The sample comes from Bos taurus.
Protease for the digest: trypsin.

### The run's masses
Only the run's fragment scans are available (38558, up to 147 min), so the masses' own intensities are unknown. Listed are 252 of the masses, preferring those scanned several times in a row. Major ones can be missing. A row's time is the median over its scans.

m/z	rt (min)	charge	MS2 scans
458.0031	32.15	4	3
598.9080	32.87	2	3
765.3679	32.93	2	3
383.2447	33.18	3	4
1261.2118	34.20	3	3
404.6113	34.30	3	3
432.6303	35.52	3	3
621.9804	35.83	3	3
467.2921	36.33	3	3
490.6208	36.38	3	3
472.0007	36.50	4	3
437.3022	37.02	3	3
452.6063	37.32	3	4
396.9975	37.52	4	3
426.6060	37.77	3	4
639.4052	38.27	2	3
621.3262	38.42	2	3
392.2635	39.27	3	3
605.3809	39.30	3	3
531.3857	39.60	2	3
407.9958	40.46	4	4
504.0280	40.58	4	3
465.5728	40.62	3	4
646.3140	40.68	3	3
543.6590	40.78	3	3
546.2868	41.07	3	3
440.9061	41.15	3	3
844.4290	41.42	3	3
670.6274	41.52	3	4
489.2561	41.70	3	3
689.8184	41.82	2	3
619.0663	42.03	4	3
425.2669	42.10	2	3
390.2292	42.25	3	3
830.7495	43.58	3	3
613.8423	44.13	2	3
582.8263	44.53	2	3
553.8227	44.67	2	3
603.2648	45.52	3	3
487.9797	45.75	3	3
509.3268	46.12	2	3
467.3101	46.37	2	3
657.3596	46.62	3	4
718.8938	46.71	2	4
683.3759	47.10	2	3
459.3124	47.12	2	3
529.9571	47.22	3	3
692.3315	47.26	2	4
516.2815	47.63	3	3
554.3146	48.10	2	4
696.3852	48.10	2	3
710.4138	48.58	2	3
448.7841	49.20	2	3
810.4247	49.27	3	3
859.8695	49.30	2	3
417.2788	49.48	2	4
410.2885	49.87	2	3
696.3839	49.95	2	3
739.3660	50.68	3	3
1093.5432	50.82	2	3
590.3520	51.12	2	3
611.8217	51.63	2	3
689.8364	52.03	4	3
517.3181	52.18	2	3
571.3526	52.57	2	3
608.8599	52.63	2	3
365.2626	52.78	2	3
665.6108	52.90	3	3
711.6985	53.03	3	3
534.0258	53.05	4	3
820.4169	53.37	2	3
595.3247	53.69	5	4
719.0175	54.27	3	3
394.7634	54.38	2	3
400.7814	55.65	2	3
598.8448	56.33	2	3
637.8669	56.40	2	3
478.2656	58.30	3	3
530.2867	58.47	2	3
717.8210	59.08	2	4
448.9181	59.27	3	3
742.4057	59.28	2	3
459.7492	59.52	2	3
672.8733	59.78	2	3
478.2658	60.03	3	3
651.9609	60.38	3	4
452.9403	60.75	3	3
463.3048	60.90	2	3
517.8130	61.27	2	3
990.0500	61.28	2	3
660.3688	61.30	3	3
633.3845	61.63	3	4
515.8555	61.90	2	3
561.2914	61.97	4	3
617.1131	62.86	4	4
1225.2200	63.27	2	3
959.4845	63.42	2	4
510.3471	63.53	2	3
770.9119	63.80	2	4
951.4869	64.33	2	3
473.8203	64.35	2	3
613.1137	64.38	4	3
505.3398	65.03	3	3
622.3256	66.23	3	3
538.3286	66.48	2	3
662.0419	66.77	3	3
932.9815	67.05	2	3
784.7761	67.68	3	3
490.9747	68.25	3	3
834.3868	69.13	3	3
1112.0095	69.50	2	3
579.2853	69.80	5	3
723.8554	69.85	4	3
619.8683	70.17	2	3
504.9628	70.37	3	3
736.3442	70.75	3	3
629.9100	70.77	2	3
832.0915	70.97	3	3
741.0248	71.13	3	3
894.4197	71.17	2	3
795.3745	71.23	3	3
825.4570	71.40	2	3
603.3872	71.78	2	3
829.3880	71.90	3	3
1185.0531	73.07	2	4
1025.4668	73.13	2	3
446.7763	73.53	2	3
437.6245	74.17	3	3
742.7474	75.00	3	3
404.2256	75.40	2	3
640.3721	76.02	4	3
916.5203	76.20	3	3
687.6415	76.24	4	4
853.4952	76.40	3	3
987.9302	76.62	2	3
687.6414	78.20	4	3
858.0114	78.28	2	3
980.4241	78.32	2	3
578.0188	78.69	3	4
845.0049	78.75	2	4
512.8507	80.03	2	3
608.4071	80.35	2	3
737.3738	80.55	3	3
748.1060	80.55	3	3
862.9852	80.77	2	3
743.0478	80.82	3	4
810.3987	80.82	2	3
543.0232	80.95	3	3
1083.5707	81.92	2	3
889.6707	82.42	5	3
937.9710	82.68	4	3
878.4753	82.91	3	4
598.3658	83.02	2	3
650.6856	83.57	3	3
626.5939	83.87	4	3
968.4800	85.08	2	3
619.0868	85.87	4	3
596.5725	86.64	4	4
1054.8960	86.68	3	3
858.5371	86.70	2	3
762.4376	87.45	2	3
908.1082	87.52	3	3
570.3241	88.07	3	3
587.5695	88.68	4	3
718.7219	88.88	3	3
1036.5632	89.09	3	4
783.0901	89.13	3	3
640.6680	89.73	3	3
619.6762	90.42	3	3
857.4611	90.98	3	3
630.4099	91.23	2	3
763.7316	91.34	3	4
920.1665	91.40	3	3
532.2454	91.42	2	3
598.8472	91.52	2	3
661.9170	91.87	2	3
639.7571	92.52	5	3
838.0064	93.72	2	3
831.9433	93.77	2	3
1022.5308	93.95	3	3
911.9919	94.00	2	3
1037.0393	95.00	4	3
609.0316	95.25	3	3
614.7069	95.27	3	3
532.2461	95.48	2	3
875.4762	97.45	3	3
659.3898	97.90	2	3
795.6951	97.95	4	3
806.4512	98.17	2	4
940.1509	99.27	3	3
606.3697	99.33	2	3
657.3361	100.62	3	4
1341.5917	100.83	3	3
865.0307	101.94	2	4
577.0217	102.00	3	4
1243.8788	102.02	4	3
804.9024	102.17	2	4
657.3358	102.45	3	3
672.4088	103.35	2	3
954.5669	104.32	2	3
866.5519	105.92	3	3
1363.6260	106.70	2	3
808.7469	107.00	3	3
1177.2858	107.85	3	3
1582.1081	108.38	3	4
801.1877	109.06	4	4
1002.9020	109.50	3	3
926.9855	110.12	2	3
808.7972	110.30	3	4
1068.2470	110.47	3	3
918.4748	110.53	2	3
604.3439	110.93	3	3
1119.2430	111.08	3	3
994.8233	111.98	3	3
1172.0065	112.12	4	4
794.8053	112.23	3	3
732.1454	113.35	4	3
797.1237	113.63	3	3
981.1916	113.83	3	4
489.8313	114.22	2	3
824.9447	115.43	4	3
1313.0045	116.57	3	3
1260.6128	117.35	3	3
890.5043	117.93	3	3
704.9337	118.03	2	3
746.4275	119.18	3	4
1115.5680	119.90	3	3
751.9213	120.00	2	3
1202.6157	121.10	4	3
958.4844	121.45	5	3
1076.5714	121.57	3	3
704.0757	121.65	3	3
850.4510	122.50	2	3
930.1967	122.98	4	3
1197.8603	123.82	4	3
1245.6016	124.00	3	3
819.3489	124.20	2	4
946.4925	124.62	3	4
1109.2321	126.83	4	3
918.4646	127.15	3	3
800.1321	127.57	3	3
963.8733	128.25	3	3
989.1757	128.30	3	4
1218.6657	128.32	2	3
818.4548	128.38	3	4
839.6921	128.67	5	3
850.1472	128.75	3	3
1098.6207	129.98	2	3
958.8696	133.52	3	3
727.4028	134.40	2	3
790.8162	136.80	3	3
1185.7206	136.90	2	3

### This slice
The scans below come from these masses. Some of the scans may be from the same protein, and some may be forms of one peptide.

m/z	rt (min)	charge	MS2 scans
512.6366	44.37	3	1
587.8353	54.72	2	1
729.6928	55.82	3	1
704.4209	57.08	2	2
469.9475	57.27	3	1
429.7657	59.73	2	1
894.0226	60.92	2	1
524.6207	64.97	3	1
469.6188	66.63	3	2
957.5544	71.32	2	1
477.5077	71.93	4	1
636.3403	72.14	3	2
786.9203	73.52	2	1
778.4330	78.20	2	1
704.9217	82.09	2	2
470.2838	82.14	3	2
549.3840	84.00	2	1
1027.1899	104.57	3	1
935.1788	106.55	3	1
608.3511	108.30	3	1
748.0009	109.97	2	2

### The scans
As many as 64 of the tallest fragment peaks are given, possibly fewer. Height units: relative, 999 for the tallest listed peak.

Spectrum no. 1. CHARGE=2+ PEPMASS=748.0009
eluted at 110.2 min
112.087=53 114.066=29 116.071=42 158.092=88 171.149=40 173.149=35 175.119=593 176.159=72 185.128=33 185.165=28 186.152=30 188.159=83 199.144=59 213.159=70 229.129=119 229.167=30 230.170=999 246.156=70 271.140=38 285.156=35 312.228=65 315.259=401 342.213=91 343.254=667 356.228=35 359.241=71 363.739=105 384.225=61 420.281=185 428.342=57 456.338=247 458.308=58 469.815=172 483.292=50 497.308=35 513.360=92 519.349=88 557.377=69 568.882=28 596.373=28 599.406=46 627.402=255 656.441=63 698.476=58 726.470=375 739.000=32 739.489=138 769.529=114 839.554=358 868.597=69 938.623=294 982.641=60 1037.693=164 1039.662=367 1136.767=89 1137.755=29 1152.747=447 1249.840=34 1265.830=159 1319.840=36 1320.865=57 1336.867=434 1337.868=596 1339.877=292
Best hit: [+229.1629]-LLGNVLVVVLAR - confident, 99%
Protein: Hemoglobin subunit beta (HBB, P02070) (or a close relative)
Annotation: {"112.087": "immonium R-NH3", "158.092": "y(1)-NH3", "171.149": "internal VV-CO", "175.119": "y(1)", "185.128": "internal LA", "185.165": "internal VL-CO", "199.144": "internal VV", "213.159": "internal VL", "229.129": "y(2)-NH3", "230.170": "intact tag", "246.156": "y(2)", "271.140": "internal GNV", "285.156": "internal LGN", "312.228": "internal VLV", "315.259": "a(1)", "342.213": "y(3)-NH3", "343.254": "b(1)", "359.241": "y(3)", "384.225": "internal LGNV", "428.342": "a(2)", "456.338": "b(2)", "458.308": "y(4)", "513.360": "b(3)", "557.377": "y(5)", "599.406": "a(4)", "627.402": "b(4)", "656.441": "y(6)", "698.476": "a(5)", "726.470": "b(5)", "739.000": "precursor-H2O++", "739.489": "precursor-NH3++", "769.529": "y(7)", "839.554": "b(6)", "868.597": "y(8)", "938.623": "b(7)", "982.641": "y(9)", "1037.693": "b(8)", "1039.662": "y(10)", "1136.767": "b(9)", "1152.747": "y(11)", "1249.840": "b(10)"}

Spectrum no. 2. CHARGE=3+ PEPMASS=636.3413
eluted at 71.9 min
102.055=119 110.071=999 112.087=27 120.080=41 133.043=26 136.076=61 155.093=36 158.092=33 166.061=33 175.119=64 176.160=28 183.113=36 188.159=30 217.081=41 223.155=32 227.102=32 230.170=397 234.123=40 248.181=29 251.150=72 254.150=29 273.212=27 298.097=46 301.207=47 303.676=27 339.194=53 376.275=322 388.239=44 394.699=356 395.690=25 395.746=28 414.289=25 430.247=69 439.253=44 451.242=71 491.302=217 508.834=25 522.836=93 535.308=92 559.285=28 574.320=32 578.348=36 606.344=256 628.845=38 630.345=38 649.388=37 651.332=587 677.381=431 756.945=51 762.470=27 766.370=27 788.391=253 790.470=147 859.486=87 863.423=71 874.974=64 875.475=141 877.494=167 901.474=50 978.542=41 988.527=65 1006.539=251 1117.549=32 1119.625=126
Best hit: [+229.1629]-GTFAALSELHC[+57.0215]DK[+229.1629] - confident, 99%
Protein: Hemoglobin subunit beta (HBB, P02070) (or a close relative)
Annotation: {"102.055": "immonium E", "110.071": "immonium H", "120.080": "immonium F", "133.043": "immonium C(cam)", "217.081": "internal SE", "223.155": "internal LH-CO", "230.170": "intact tag", "251.150": "internal LH", "298.097": "internal HC[+57.0215]", "376.275": "y(1)", "388.239": "b(2)", "394.699": "y(4)++", "451.242": "y(5)++", "491.302": "y(2)", "535.308": "b(3)", "578.348": "a(4)", "606.344": "b(4)", "628.845": "b(10)++", "649.388": "a(5)", "651.332": "y(3)", "677.381": "b(5)", "762.470": "a(6)", "766.370": "b(12)++", "788.391": "y(4)", "790.470": "b(6)", "859.486": "b(7)-H2O", "877.494": "b(7)", "901.474": "y(5)", "978.542": "a(8)", "988.527": "b(8)-H2O", "1006.539": "b(8)", "1117.549": "y(7)", "1119.625": "b(9)"}

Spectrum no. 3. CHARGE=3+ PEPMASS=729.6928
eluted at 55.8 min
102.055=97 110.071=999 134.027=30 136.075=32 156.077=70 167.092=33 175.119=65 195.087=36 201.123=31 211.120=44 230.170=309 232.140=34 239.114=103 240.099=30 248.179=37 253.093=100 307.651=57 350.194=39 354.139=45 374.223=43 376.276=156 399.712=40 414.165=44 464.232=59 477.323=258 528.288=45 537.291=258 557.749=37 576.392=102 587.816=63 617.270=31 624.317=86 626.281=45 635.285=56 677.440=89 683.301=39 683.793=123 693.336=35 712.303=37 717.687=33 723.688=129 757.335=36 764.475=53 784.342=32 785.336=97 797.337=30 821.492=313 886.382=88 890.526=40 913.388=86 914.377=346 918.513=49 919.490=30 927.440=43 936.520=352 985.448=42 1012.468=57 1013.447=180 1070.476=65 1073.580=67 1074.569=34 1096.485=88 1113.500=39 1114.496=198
Best hit: no peptide assigned

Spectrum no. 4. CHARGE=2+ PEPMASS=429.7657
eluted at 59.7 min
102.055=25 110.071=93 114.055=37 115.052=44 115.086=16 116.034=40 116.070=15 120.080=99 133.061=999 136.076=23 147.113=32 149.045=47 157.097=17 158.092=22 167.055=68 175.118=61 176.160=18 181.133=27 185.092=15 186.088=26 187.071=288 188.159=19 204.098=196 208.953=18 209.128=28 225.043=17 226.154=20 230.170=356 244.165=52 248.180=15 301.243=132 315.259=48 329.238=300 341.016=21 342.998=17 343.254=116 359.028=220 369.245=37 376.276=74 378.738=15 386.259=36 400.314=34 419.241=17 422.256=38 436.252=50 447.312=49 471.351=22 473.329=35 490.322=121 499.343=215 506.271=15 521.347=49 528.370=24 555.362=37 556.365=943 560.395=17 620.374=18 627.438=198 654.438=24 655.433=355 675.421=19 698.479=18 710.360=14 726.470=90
Best hit: [+229.1629]-VVAGVAN - probable, 90%
Protein: Hemoglobin subunit beta (HBB, P02070) (or a close relative)
Annotation: {"115.052": "y(1)-H2O", "116.034": "y(1)-NH3", "133.061": "y(1)", "157.097": "internal GV", "186.088": "y(2)-H2O", "187.071": "y(2)-NH3", "204.098": "y(2)", "230.170": "intact tag", "301.243": "a(1)", "329.238": "b(1)", "400.314": "a(2)", "471.351": "a(3)", "499.343": "b(3)", "528.370": "a(4)", "556.365": "b(4)", "627.438": "a(5)", "655.433": "b(5)", "698.479": "a(6)", "726.470": "b(6)"}

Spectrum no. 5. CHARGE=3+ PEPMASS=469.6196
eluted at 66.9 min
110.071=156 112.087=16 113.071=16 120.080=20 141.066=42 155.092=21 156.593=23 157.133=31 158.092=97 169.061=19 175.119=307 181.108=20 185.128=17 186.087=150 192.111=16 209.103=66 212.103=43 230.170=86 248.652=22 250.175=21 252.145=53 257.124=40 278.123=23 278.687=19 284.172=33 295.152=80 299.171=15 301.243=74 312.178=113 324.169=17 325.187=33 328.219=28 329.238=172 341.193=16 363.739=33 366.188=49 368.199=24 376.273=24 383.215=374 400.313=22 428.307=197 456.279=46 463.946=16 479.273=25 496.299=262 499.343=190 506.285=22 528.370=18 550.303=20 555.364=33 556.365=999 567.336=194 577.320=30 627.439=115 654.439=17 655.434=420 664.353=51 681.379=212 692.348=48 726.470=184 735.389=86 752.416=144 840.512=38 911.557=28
Against scan 4, the neutral mass is about 548.32 Da heavier. Recurring here: that scan's b(1), b(3), b(4), b(5) and b(6). Moved by the same mass: scan 4's y(1) to 681.379 (y(6) here), y(2) to 752.416 (y(7) here).
Best hit: [+229.1629]-VVAGVANALAHR - confident, 99%
Protein: Hemoglobin subunit beta (HBB, P02070) (or a close relative)
Annotation: {"110.071": "immonium H", "112.087": "immonium R-NH3", "156.593": "y(2)++", "157.133": "internal AL-CO", "158.092": "y(1)-NH3", "175.119": "y(1)", "181.108": "internal AH-CO", "185.128": "internal AL", "186.087": "internal AN", "192.111": "y(3)++", "209.103": "internal AH", "230.170": "intact tag", "248.652": "y(4)++", "257.124": "internal ANA", "284.172": "y(5)++", "295.152": "y(2)-NH3", "299.171": "internal NAL", "301.243": "a(1)", "312.178": "y(2)", "329.238": "b(1)", "341.193": "y(6)++", "366.188": "y(3)-NH3", "368.199": "y(7)-NH3++", "383.215": "y(3)", "400.313": "a(2)", "428.307": "b(2)", "463.946": "precursor-NH3+++", "479.273": "y(4)-NH3", "496.299": "y(4)", "499.343": "b(3)", "528.370": "a(4)", "556.365": "b(4)", "567.336": "y(5)", "627.439": "a(5)", "655.434": "b(5)", "664.353": "y(6)-NH3", "681.379": "y(6)", "726.470": "b(6)", "735.389": "y(7)-NH3", "752.416": "y(7)", "840.512": "b(7)", "911.557": "b(8)"}

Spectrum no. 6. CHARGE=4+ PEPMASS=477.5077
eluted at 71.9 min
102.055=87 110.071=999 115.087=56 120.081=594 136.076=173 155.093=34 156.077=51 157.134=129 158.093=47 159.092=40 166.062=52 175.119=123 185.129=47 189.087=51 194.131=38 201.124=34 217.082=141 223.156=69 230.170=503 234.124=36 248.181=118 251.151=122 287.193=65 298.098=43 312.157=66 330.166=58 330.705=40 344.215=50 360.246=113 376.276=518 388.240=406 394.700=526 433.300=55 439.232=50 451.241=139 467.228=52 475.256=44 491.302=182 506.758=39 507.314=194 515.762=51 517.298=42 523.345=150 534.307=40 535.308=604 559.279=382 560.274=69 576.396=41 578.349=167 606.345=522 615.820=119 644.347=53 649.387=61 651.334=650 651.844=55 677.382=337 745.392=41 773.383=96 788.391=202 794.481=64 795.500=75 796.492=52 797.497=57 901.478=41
The same neutral mass as scan 2, at another charge and at about the same time. Recurring here: that scan's b(5), y(1), y(2), y(3), y(4), y(4)++, y(5) and y(5)++.
Best hit: [+229.1629]-GTFAALSELHC[+57.0215]DK[+229.1629] - confident, 99%
Protein: Hemoglobin subunit beta (HBB, P02070) (or a close relative)
Annotation: {"102.055": "immonium E", "110.071": "immonium H", "120.081": "immonium F", "157.134": "internal AL-CO", "185.129": "internal AL", "189.087": "internal SE-CO", "201.124": "internal LS", "217.082": "internal SE", "223.156": "internal LH-CO", "230.170": "intact tag", "251.151": "internal LH", "287.193": "b(1)", "298.098": "internal HC[+57.0215]", "312.157": "internal LSE-H2O", "330.166": "internal LSE", "360.246": "a(2)", "376.276": "y(1)", "388.240": "b(2)", "394.700": "y(4)++", "451.241": "y(5)++", "467.228": "internal SELH", "491.302": "y(2)", "506.758": "y(6)-H2O++", "507.314": "a(3)", "515.762": "y(6)++", "517.298": "b(3)-H2O", "535.308": "b(3)", "559.279": "y(7)++", "578.349": "a(4)", "606.345": "b(4)", "615.820": "y(8)++", "649.387": "a(5)", "651.334": "y(3)", "677.382": "b(5)", "788.391": "y(4)", "901.478": "y(5)"}

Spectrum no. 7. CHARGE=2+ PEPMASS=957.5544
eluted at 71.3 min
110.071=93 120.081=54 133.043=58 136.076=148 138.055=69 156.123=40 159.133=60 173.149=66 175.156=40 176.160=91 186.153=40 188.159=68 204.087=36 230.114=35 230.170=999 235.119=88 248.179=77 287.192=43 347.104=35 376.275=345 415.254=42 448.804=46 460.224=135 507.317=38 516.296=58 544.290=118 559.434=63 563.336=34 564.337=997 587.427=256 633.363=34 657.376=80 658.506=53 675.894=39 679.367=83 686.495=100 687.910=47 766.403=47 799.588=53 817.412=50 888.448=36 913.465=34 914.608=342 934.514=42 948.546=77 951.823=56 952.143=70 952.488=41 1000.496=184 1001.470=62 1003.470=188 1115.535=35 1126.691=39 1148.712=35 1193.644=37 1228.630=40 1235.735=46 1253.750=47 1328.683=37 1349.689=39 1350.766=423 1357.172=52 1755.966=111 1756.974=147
Best hit: [+229.1629]-K[+229.1629]VLDSFSN[+0.9840]GMK[+229.1629] - confident, 99%
Protein: Hemoglobin subunit beta (HBB, P02070) (or a close relative)
Annotation: {"120.081": "immonium F", "230.170": "intact tag", "376.275": "y(1)", "507.317": "y(2)", "559.434": "a(1)", "564.337": "y(3)", "587.427": "b(1)", "658.506": "a(2)", "675.894": "b(8)++", "679.367": "y(4)", "686.495": "b(2)", "766.403": "y(5)", "799.588": "b(3)", "913.465": "y(6)", "914.608": "b(4)", "948.546": "precursor-H2O++", "1000.496": "y(7)", "1115.535": "y(8)", "1148.712": "b(6)", "1235.735": "b(7)", "1350.766": "b(8)"}

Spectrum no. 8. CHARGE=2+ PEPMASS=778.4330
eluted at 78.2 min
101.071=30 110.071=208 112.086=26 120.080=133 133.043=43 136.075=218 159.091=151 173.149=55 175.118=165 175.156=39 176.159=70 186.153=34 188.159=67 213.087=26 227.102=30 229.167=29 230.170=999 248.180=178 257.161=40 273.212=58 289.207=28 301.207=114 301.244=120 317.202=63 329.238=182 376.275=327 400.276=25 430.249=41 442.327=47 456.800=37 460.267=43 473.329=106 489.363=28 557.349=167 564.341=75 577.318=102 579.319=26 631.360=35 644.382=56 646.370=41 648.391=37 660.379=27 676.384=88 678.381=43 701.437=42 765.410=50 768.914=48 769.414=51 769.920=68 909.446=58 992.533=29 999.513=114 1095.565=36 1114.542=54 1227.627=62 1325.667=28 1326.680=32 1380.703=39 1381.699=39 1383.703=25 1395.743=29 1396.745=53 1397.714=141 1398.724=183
Against scan 7, this peptide measures about 358.24 Da lighter. Recurring here: that scan's y(1) and y(3). Shifted by that mass: scan 7's b(8) to 992.533 (b(7) here).
Best hit: [+229.1629]-VLDSFSNGMK[+229.1629] - confident, 99%
Protein: Hemoglobin subunit beta (HBB, P02070) (or a close relative)
Annotation: {"120.080": "immonium F", "230.170": "intact tag", "301.244": "a(1)", "329.238": "b(1)", "376.275": "y(1)", "442.327": "b(2)", "557.349": "b(3)", "564.341": "y(3)", "644.382": "b(4)", "678.381": "y(4)", "765.410": "y(5)", "769.920": "precursor-NH3++", "992.533": "b(7)", "999.513": "y(7)", "1114.542": "y(8)", "1227.627": "y(9)"}

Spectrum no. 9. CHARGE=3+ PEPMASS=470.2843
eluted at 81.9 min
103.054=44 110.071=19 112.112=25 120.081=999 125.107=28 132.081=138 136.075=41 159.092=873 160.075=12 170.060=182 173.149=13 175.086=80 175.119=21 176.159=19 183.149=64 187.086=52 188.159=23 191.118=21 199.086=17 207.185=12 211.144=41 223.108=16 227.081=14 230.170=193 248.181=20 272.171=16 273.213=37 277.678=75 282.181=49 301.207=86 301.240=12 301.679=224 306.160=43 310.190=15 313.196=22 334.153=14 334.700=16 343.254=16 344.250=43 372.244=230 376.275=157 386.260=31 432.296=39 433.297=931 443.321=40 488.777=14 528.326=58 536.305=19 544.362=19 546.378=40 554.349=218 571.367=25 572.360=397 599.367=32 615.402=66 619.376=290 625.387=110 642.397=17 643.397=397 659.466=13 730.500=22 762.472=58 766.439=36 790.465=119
Best hit: [+229.1629]-AAVTAFWGK[+229.1629] - confident, 99%
Protein: Hemoglobin subunit beta (HBB, P02070) (or a close relative)
Annotation: {"120.081": "immonium F", "159.092": "immonium W", "230.170": "intact tag", "273.213": "a(1)", "301.207": "b(1)", "301.679": "y(3)-NH3++", "306.160": "internal FW-CO", "310.190": "y(3)++", "334.153": "internal FW", "344.250": "a(2)", "372.244": "b(2)", "376.275": "y(1)", "433.297": "y(2)", "443.321": "a(3)", "544.362": "a(4)", "554.349": "b(4)-H2O", "572.360": "b(4)", "615.402": "a(5)", "619.376": "y(3)", "625.387": "b(5)-H2O", "643.397": "b(5)", "762.472": "a(6)", "766.439": "y(4)", "790.465": "b(6)"}

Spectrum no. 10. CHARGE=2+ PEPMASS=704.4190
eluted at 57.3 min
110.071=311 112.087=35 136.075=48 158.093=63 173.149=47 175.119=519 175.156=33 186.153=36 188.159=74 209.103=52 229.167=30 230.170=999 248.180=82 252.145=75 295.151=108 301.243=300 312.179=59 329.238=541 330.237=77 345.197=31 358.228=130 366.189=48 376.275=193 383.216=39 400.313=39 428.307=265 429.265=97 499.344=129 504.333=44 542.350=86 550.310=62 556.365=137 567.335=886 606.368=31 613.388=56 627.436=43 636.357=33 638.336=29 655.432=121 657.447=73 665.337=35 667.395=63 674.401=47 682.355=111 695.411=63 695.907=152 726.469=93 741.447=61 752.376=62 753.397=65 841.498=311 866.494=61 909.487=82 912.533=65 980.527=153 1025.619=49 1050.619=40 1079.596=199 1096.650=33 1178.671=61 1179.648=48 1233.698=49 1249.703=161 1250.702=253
Compared with scan 5, the neutral mass is about 0.99 Da heavier. The peaks in common include scan 5's b(3), b(4), b(5), b(6), y(1), y(2), y(3) and y(5). Shifted by that mass: that scan's b(7) to 841.498, b(8) to 912.533, y(6) to 682.355, y(7) to 753.397.
Best hit: [+229.1629]-VVAGVAN[+0.9840]ALAHR - confident, 99%
Protein: Hemoglobin subunit beta (HBB, P02070) (or a close relative)
Annotation: {"110.071": "immonium H", "112.087": "immonium R-NH3", "158.093": "y(1)-NH3", "175.119": "y(1)", "209.103": "internal AH", "230.170": "intact tag", "295.151": "y(2)-NH3", "301.243": "a(1)", "312.179": "y(2)", "329.238": "b(1)", "366.189": "y(3)-NH3", "383.216": "y(3)", "400.313": "a(2)", "428.307": "b(2)", "499.344": "b(3)", "550.310": "y(5)-NH3", "556.365": "b(4)", "567.335": "y(5)", "627.436": "a(5)", "655.432": "b(5)", "665.337": "y(6)-NH3", "682.355": "y(6)", "695.411": "precursor-H2O++", "695.907": "precursor-NH3++", "726.469": "b(6)", "753.397": "y(7)", "841.498": "b(7)", "909.487": "y(9)", "912.533": "b(8)", "980.527": "y(10)", "1025.619": "b(9)", "1079.596": "y(11)", "1096.650": "b(10)"}

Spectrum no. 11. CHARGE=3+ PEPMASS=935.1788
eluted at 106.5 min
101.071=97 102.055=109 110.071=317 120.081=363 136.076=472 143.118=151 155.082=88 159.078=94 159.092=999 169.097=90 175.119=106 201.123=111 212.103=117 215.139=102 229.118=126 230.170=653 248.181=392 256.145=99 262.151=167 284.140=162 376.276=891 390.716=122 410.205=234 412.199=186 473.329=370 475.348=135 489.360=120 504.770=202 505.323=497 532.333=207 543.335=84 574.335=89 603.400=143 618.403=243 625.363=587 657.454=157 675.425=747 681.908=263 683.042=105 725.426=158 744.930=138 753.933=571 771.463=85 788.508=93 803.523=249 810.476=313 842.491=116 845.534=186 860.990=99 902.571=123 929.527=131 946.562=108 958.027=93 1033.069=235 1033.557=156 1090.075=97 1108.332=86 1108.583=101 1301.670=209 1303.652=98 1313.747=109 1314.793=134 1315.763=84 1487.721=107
Best hit: [+229.1629]-IVGGTNASWGEWPWQVSLQVK[+229.1629] as its M+3 isotope - probable, 95%
Protein: Plasma kallikrein (KLKB1, Q2KJ63)
Annotation: {"101.071": "immonium Q", "102.055": "immonium E", "159.092": "immonium W", "230.170": "intact tag", "376.276": "y(1)", "412.199": "internal PWQ", "475.348": "y(2)", "603.400": "y(3)", "771.463": "b(6)", "803.523": "y(5)", "842.491": "b(7)", "902.571": "y(6)", "929.527": "b(8)", "1301.670": "b(11)", "1487.721": "b(12)"}

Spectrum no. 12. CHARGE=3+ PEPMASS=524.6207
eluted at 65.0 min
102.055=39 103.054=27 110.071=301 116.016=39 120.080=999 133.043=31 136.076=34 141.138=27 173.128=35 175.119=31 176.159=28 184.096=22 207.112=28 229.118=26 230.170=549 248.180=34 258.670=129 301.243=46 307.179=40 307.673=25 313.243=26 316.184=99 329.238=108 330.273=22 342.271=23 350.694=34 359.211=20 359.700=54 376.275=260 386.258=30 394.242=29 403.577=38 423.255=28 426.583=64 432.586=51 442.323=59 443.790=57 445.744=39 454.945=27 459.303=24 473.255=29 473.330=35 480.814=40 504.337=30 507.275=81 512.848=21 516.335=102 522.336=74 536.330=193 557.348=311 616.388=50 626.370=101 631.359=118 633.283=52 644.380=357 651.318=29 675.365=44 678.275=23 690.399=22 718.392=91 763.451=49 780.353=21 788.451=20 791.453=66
Compared with scan 8, the neutral mass is about 15.99 Da heavier. Recurring here: scan 8's b(1), b(2), b(3), b(4) and y(1).
Best hit: [+229.1629]-VLDSFSNGM[+15.9949]K[+229.1629] - probable, 95%
Protein: Hemoglobin subunit beta (HBB, P02070) (or a close relative)
Annotation: {"120.080": "immonium F", "229.118": "internal LD", "230.170": "intact tag", "301.243": "a(1)", "329.238": "b(1)", "376.275": "y(1)", "442.323": "b(2)", "516.335": "y(3)-CH4SO", "557.348": "b(3)", "616.388": "a(4)", "626.370": "b(4)-H2O", "644.380": "b(4)", "763.451": "a(5)", "791.453": "b(5)"}

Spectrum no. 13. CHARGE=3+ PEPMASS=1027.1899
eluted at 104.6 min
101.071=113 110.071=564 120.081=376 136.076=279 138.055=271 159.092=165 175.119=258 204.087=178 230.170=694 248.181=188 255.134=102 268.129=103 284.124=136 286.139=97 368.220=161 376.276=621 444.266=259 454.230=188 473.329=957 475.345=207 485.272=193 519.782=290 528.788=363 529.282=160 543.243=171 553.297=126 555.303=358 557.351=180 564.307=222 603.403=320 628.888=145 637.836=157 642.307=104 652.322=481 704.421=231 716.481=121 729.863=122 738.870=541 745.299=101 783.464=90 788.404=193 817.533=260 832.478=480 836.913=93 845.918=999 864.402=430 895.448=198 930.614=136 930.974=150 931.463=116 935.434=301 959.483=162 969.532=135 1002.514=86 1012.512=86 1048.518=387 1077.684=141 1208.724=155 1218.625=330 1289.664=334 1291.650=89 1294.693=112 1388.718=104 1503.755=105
Best hit: [+229.1629]-VDIFQHSAFSDVDVAGIIAPDAFVC[+57.0215]R as its M+1 isotope - confident, 99%
Protein: Plasma kallikrein (KLKB1, Q2KJ63)
Annotation: {"101.071": "immonium Q", "110.071": "immonium H", "120.081": "immonium F", "175.119": "y(1)", "230.170": "intact tag", "284.124": "internal APD", "286.139": "internal DVA", "444.266": "b(2)", "485.272": "b(6)++", "519.782": "b(7)-H2O++", "528.788": "b(7)++", "555.303": "b(8)-H2O++", "557.351": "b(3)", "564.307": "b(8)++", "637.836": "b(9)++", "652.322": "y(5)", "704.421": "b(4)", "729.863": "b(11)-H2O++", "738.870": "b(11)++", "788.404": "b(12)++", "832.478": "b(5)", "836.913": "b(13)-H2O++", "845.918": "b(13)++", "864.402": "y(7)", "895.448": "b(14)++", "930.974": "b(15)++", "935.434": "y(8)", "959.483": "b(16)++", "969.532": "b(6)", "1048.518": "y(9)", "1218.625": "y(11)", "1289.664": "y(12)", "1388.718": "y(13)", "1503.755": "y(14)"}

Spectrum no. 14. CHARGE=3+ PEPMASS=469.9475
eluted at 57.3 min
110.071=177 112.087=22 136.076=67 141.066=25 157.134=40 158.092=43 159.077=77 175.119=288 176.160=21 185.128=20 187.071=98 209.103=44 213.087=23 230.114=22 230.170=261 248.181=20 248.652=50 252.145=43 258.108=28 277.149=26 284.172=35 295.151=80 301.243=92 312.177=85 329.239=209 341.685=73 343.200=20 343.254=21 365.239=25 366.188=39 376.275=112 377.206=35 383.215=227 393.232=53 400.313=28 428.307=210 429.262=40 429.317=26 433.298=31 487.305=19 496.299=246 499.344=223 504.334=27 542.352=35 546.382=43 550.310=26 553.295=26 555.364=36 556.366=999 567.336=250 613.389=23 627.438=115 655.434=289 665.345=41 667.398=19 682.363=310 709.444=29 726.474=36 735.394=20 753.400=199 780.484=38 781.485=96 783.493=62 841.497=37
The same neutral mass as scan 10, at another charge and at about the same time. Recurring here: that scan's b(6), b(7), y(1), y(2), y(3), y(5), y(6) and y(7).
Best hit: [+229.1629]-VVAGVAN[+0.9840]ALAHR - confident, 99%
Protein: Hemoglobin subunit beta (HBB, P02070) (or a close relative)
Annotation: {"110.071": "immonium H", "112.087": "immonium R-NH3", "157.134": "internal AL-CO", "158.092": "y(1)-NH3", "159.077": "internal AN[+0.9840]-CO", "175.119": "y(1)", "185.128": "internal AL", "187.071": "internal AN[+0.9840]", "209.103": "internal AH", "230.170": "intact tag", "248.652": "y(4)++", "258.108": "internal AN[+0.9840]A", "284.172": "y(5)++", "295.151": "y(2)-NH3", "301.243": "a(1)", "312.177": "y(2)", "329.239": "b(1)", "341.685": "y(6)++", "366.188": "y(3)-NH3", "377.206": "y(7)++", "383.215": "y(3)", "400.313": "a(2)", "428.307": "b(2)", "496.299": "y(4)", "499.344": "b(3)", "550.310": "y(5)-NH3", "556.366": "b(4)", "567.336": "y(5)", "627.438": "a(5)", "655.434": "b(5)", "682.363": "y(6)", "726.474": "b(6)", "753.400": "y(7)", "841.497": "b(7)"}

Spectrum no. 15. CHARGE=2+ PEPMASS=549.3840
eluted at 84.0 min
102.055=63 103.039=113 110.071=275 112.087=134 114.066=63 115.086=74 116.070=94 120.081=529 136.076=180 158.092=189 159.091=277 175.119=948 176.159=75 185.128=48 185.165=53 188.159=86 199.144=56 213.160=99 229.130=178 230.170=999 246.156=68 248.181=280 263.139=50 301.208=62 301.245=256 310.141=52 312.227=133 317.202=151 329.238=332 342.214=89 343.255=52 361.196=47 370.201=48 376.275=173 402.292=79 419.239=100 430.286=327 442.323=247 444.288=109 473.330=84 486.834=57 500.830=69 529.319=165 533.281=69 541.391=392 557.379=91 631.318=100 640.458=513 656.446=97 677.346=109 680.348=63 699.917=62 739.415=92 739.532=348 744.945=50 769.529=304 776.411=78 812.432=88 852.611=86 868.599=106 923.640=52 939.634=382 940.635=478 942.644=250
Relative to scan 1, the neutral mass is about 397.23 Da lighter. The peaks in common include scan 1's y(1), y(2), y(5), y(6) and y(7). Shifted by that mass: that scan's b(5) to 329.238 (b(1) here), b(6) to 442.323 (b(2) here), b(7) to 541.391 (b(3) here), b(8) to 640.458 (b(4) here), b(9) to 739.532 (b(5) here).
Best hit: [+229.1629]-VLVVVLAR - confident, 99%
Protein: Hemoglobin subunit beta (HBB, P02070) (or a close relative)
Annotation: {"112.087": "immonium R-NH3", "158.092": "y(1)-NH3", "175.119": "y(1)", "229.130": "y(2)-NH3", "230.170": "intact tag", "246.156": "y(2)", "301.245": "a(1)", "312.227": "internal LVV", "329.238": "b(1)", "342.214": "y(3)-NH3", "442.323": "b(2)", "541.391": "b(3)", "557.379": "y(5)", "640.458": "b(4)", "656.446": "y(6)", "739.532": "b(5)", "769.529": "y(7)", "852.611": "b(6)", "923.640": "b(7)"}

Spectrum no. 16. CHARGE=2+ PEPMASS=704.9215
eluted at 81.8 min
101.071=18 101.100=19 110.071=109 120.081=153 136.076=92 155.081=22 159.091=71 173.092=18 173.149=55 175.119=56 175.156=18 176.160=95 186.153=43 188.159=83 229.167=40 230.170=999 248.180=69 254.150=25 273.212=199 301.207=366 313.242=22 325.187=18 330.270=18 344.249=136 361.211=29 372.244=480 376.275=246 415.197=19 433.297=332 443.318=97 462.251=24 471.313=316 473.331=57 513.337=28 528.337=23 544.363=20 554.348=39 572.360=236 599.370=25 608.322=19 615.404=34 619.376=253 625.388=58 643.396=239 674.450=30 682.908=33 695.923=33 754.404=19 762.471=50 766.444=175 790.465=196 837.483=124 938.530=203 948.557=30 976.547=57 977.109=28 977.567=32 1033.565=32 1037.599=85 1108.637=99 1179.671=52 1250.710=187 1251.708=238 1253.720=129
The same neutral mass as scan 9, at another charge and at about the same time. Recurring here: scan 9's b(2), b(4), b(5), b(6), y(1), y(2), y(3) and y(4).
Best hit: [+229.1629]-AAVTAFWGK[+229.1629] - confident, 99%
Protein: Hemoglobin subunit beta (HBB, P02070) (or a close relative)
Annotation: {"120.081": "immonium F", "155.081": "internal TA-H2O", "159.091": "immonium W", "173.092": "internal TA", "230.170": "intact tag", "273.212": "a(1)", "301.207": "b(1)", "344.249": "a(2)", "372.244": "b(2)", "376.275": "y(1)", "433.297": "y(2)", "443.318": "a(3)", "471.313": "b(3)", "544.363": "a(4)", "554.348": "b(4)-H2O", "572.360": "b(4)", "615.404": "a(5)", "619.376": "y(3)", "625.388": "b(5)-H2O", "643.396": "b(5)", "762.471": "a(6)", "766.444": "y(4)", "790.465": "b(6)", "837.483": "y(5)", "938.530": "y(6)", "976.547": "b(7)", "1033.565": "b(8)", "1037.599": "y(7)", "1108.637": "y(8)"}

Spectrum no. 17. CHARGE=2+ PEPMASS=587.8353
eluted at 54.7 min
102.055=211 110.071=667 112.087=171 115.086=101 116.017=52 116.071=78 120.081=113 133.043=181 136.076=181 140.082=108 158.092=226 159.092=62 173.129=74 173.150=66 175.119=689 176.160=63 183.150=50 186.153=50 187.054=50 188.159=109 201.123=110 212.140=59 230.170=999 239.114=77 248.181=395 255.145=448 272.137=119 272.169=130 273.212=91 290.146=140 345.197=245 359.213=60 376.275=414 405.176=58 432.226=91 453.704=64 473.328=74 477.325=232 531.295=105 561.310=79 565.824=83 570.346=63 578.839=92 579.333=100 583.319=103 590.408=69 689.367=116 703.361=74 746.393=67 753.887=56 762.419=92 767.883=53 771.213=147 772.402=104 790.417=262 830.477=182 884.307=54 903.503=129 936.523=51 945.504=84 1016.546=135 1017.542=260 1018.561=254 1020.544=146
Best hit: [+229.1629]-DSVTGTLPR - confident, 99%
Protein: Plasma kallikrein (KLKB1, Q2KJ63)
Annotation: {"112.087": "immonium R-NH3", "158.092": "y(1)-NH3", "175.119": "y(1)", "230.170": "intact tag", "255.145": "y(2)-NH3", "272.169": "y(2)", "345.197": "b(1)", "432.226": "b(2)", "531.295": "b(3)", "578.839": "precursor-H2O++", "579.333": "precursor-NH3++", "689.367": "b(5)", "762.419": "a(6)", "772.402": "b(6)-H2O", "790.417": "b(6)", "830.477": "y(8)", "903.503": "b(7)"}

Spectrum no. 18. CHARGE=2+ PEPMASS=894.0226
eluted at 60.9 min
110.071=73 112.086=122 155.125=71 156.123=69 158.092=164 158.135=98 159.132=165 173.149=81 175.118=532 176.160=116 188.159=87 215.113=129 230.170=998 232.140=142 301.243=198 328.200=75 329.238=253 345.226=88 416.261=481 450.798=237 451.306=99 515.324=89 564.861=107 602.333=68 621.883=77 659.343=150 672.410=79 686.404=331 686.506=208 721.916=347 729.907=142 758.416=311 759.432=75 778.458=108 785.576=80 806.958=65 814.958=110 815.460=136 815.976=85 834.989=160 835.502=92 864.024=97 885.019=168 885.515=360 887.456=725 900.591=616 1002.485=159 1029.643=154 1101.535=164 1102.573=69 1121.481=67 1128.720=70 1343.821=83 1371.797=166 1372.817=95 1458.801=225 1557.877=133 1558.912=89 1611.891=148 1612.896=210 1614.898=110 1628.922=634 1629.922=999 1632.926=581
Best hit: [+229.1629]-VK[+229.1629]VDEVGGEALGR - confident, 99%
Protein: Hemoglobin subunit beta (HBB, P02070) (or a close relative)
Annotation: {"112.086": "immonium R-NH3", "158.092": "y(1)-NH3", "175.118": "y(1)", "215.113": "y(2)-NH3", "230.170": "intact tag", "232.140": "y(2)", "301.243": "a(1)", "328.200": "y(3)-NH3", "329.238": "b(1)", "345.226": "y(3)", "416.261": "y(4)", "564.861": "b(6)++", "602.333": "y(6)", "621.883": "b(8)++", "659.343": "y(7)", "686.404": "b(9)++", "686.506": "b(2)", "721.916": "b(10)++", "729.907": "y(12)++", "758.416": "y(8)", "778.458": "b(11)++", "785.576": "b(3)", "806.958": "b(12)++", "885.019": "precursor-H2O++", "885.515": "precursor-NH3++", "887.456": "y(9)", "900.591": "b(4)", "1002.485": "y(10)", "1029.643": "b(5)", "1101.535": "y(11)", "1128.720": "b(6)", "1371.797": "b(9)", "1458.801": "y(12)"}

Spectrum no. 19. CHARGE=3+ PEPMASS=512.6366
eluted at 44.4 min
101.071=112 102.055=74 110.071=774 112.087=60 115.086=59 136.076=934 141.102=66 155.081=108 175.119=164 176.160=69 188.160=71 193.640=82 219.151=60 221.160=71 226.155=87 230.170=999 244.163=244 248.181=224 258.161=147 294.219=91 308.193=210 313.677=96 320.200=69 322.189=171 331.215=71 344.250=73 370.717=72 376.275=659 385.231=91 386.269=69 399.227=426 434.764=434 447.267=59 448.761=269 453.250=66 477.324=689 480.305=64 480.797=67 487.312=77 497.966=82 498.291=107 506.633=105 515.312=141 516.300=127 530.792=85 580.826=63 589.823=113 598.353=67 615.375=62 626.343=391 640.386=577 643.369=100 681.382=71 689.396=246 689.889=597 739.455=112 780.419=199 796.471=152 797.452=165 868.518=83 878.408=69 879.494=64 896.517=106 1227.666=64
Best hit: [+229.1629]-REQPGVYTK[+229.1629] - confident, 99%
Protein: Plasma kallikrein (KLKB1, Q2KJ63)
Annotation: {"101.071": "immonium Q", "102.055": "immonium E", "112.087": "immonium R-NH3", "136.076": "immonium Y", "155.081": "internal PG", "193.640": "b(1)++", "230.170": "intact tag", "258.161": "b(2)++", "313.677": "b(3)-NH3++", "322.189": "b(3)++", "370.717": "b(4)++", "376.275": "y(1)", "386.269": "b(1)", "399.227": "b(5)++", "447.267": "y(6)++", "448.761": "b(6)++", "477.324": "y(2)", "487.312": "a(2)", "498.291": "b(2)-NH3", "506.633": "precursor-H2O+++", "515.312": "b(2)", "580.826": "b(8)++", "615.375": "a(3)", "626.343": "b(3)-NH3", "640.386": "y(3)", "643.369": "b(3)", "739.455": "y(4)", "780.419": "b(5)-NH3", "796.471": "y(5)", "797.452": "b(5)", "868.518": "a(6)", "879.494": "b(6)-NH3", "896.517": "b(6)"}

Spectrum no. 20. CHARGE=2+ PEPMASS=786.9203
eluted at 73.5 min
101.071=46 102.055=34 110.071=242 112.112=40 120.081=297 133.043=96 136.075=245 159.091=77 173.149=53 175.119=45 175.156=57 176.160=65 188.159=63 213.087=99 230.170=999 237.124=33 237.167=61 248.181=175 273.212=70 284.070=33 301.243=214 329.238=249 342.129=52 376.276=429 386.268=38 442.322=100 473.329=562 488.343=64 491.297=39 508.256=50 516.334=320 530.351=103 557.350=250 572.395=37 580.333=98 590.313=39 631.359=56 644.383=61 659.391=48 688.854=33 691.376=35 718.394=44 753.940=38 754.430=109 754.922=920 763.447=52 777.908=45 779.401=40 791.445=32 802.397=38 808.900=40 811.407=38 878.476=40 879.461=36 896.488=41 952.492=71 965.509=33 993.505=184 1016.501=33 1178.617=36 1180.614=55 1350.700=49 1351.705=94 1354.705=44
Compared with scan 12, the neutral mass is about 0.99 Da heavier. The peaks in common include that scan's b(1), b(2), b(3), b(4), b(5) and y(1).
Best hit: [+229.1629]-VLDSFSN[+0.9840]GM[+15.9949]K[+229.1629] - confident, 98%
Protein: Hemoglobin subunit beta (HBB, P02070) (or a close relative)
Annotation: {"120.081": "immonium F", "230.170": "intact tag", "301.243": "a(1)", "329.238": "b(1)", "376.276": "y(1)", "442.322": "b(2)", "516.334": "y(3)-CH4SO", "557.350": "b(3)", "580.333": "y(3)", "631.359": "y(4)-CH4SO", "644.383": "b(4)", "718.394": "y(5)-CH4SO", "754.922": "precursor-CH4SO++", "777.908": "precursor-H2O++", "791.445": "b(5)", "878.476": "b(6)", "952.492": "y(7)-CH4SO", "965.509": "a(7)", "993.505": "b(7)", "1016.501": "y(7)"}

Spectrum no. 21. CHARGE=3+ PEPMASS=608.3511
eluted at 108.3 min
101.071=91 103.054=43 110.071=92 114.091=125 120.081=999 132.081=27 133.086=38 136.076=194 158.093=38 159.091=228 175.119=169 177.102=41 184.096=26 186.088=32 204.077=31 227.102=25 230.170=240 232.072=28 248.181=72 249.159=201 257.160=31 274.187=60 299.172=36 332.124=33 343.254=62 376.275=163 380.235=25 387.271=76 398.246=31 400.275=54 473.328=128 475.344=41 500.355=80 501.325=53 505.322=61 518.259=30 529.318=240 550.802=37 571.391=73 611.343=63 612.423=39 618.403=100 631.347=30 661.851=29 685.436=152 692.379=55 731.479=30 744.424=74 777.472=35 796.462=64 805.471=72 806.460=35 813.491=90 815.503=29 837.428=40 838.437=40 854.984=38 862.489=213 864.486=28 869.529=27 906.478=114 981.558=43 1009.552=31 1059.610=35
Best hit: [+229.1629]-VAEYVDWILEK[+229.1629] - probable, 95%
Protein: Plasma kallikrein (KLKB1, Q2KJ63)
Annotation: {"136.076": "immonium Y", "159.091": "immonium W", "230.170": "intact tag", "376.275": "y(1)", "400.275": "b(2)", "501.325": "a(3)", "505.322": "y(2)", "529.318": "b(3)", "618.403": "y(3)", "692.379": "b(4)", "731.479": "y(4)", "906.478": "b(6)"}

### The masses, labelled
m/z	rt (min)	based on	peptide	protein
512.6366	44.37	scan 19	[+229.1629]-REQPGVYTK[+229.1629]	KLKB1
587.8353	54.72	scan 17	[+229.1629]-DSVTGTLPR	KLKB1
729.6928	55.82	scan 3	unlabelled	-
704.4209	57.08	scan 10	[+229.1629]-VVAGVAN[+0.9840]ALAHR	HBB (or a close relative)
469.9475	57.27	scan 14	[+229.1629]-VVAGVAN[+0.9840]ALAHR	HBB (or a close relative)
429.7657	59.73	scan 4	[+229.1629]-VVAGVAN	HBB (or a close relative)
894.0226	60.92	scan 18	[+229.1629]-VK[+229.1629]VDEVGGEALGR	HBB (or a close relative)
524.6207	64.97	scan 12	[+229.1629]-VLDSFSNGM[+15.9949]K[+229.1629]	HBB (or a close relative)
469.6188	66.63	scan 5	[+229.1629]-VVAGVANALAHR	HBB (or a close relative)
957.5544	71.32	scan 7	[+229.1629]-K[+229.1629]VLDSFSN[+0.9840]GMK[+229.1629]	HBB (or a close relative)
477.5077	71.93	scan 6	[+229.1629]-GTFAALSELHC[+57.0215]DK[+229.1629]	HBB (or a close relative)
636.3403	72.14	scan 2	[+229.1629]-GTFAALSELHC[+57.0215]DK[+229.1629]	HBB (or a close relative)
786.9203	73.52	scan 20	[+229.1629]-VLDSFSN[+0.9840]GM[+15.9949]K[+229.1629]	HBB (or a close relative)
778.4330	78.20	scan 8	[+229.1629]-VLDSFSNGMK[+229.1629]	HBB (or a close relative)
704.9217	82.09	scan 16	[+229.1629]-AAVTAFWGK[+229.1629]	HBB (or a close relative)
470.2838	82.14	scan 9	[+229.1629]-AAVTAFWGK[+229.1629]	HBB (or a close relative)
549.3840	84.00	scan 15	[+229.1629]-VLVVVLAR	HBB (or a close relative)
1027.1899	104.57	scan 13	[+229.1629]-VDIFQHSAFSDVDVAGIIAPDAFVC[+57.0215]R as its M+1 isotope	KLKB1
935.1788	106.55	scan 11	[+229.1629]-IVGGTNASWGEWPWQVSLQVK[+229.1629] as its M+3 isotope	KLKB1
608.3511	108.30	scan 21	[+229.1629]-VAEYVDWILEK[+229.1629]	KLKB1
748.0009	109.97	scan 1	[+229.1629]-LLGNVLVVVLAR	HBB (or a close relative)

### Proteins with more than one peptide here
- Scans 1, 2, 4, 5, 6, 7, 8, 9, 10, 12, 14, 15, 16, 18 and 20: 9 peptides of Hemoglobin subunit beta (HBB, P02070). These scans cover residues 8-29, 65-75, 82-94, 104-115 and 132-143 of its 145 residues. 3 of the peptides could also come from a close relative.
- Scans 11, 13, 17, 19 and 21: 5 peptides of Plasma kallikrein (KLKB1, Q2KJ63). These scans cover residues 81-89, 203-228, 392-412 and 606-625 of its 636 residues.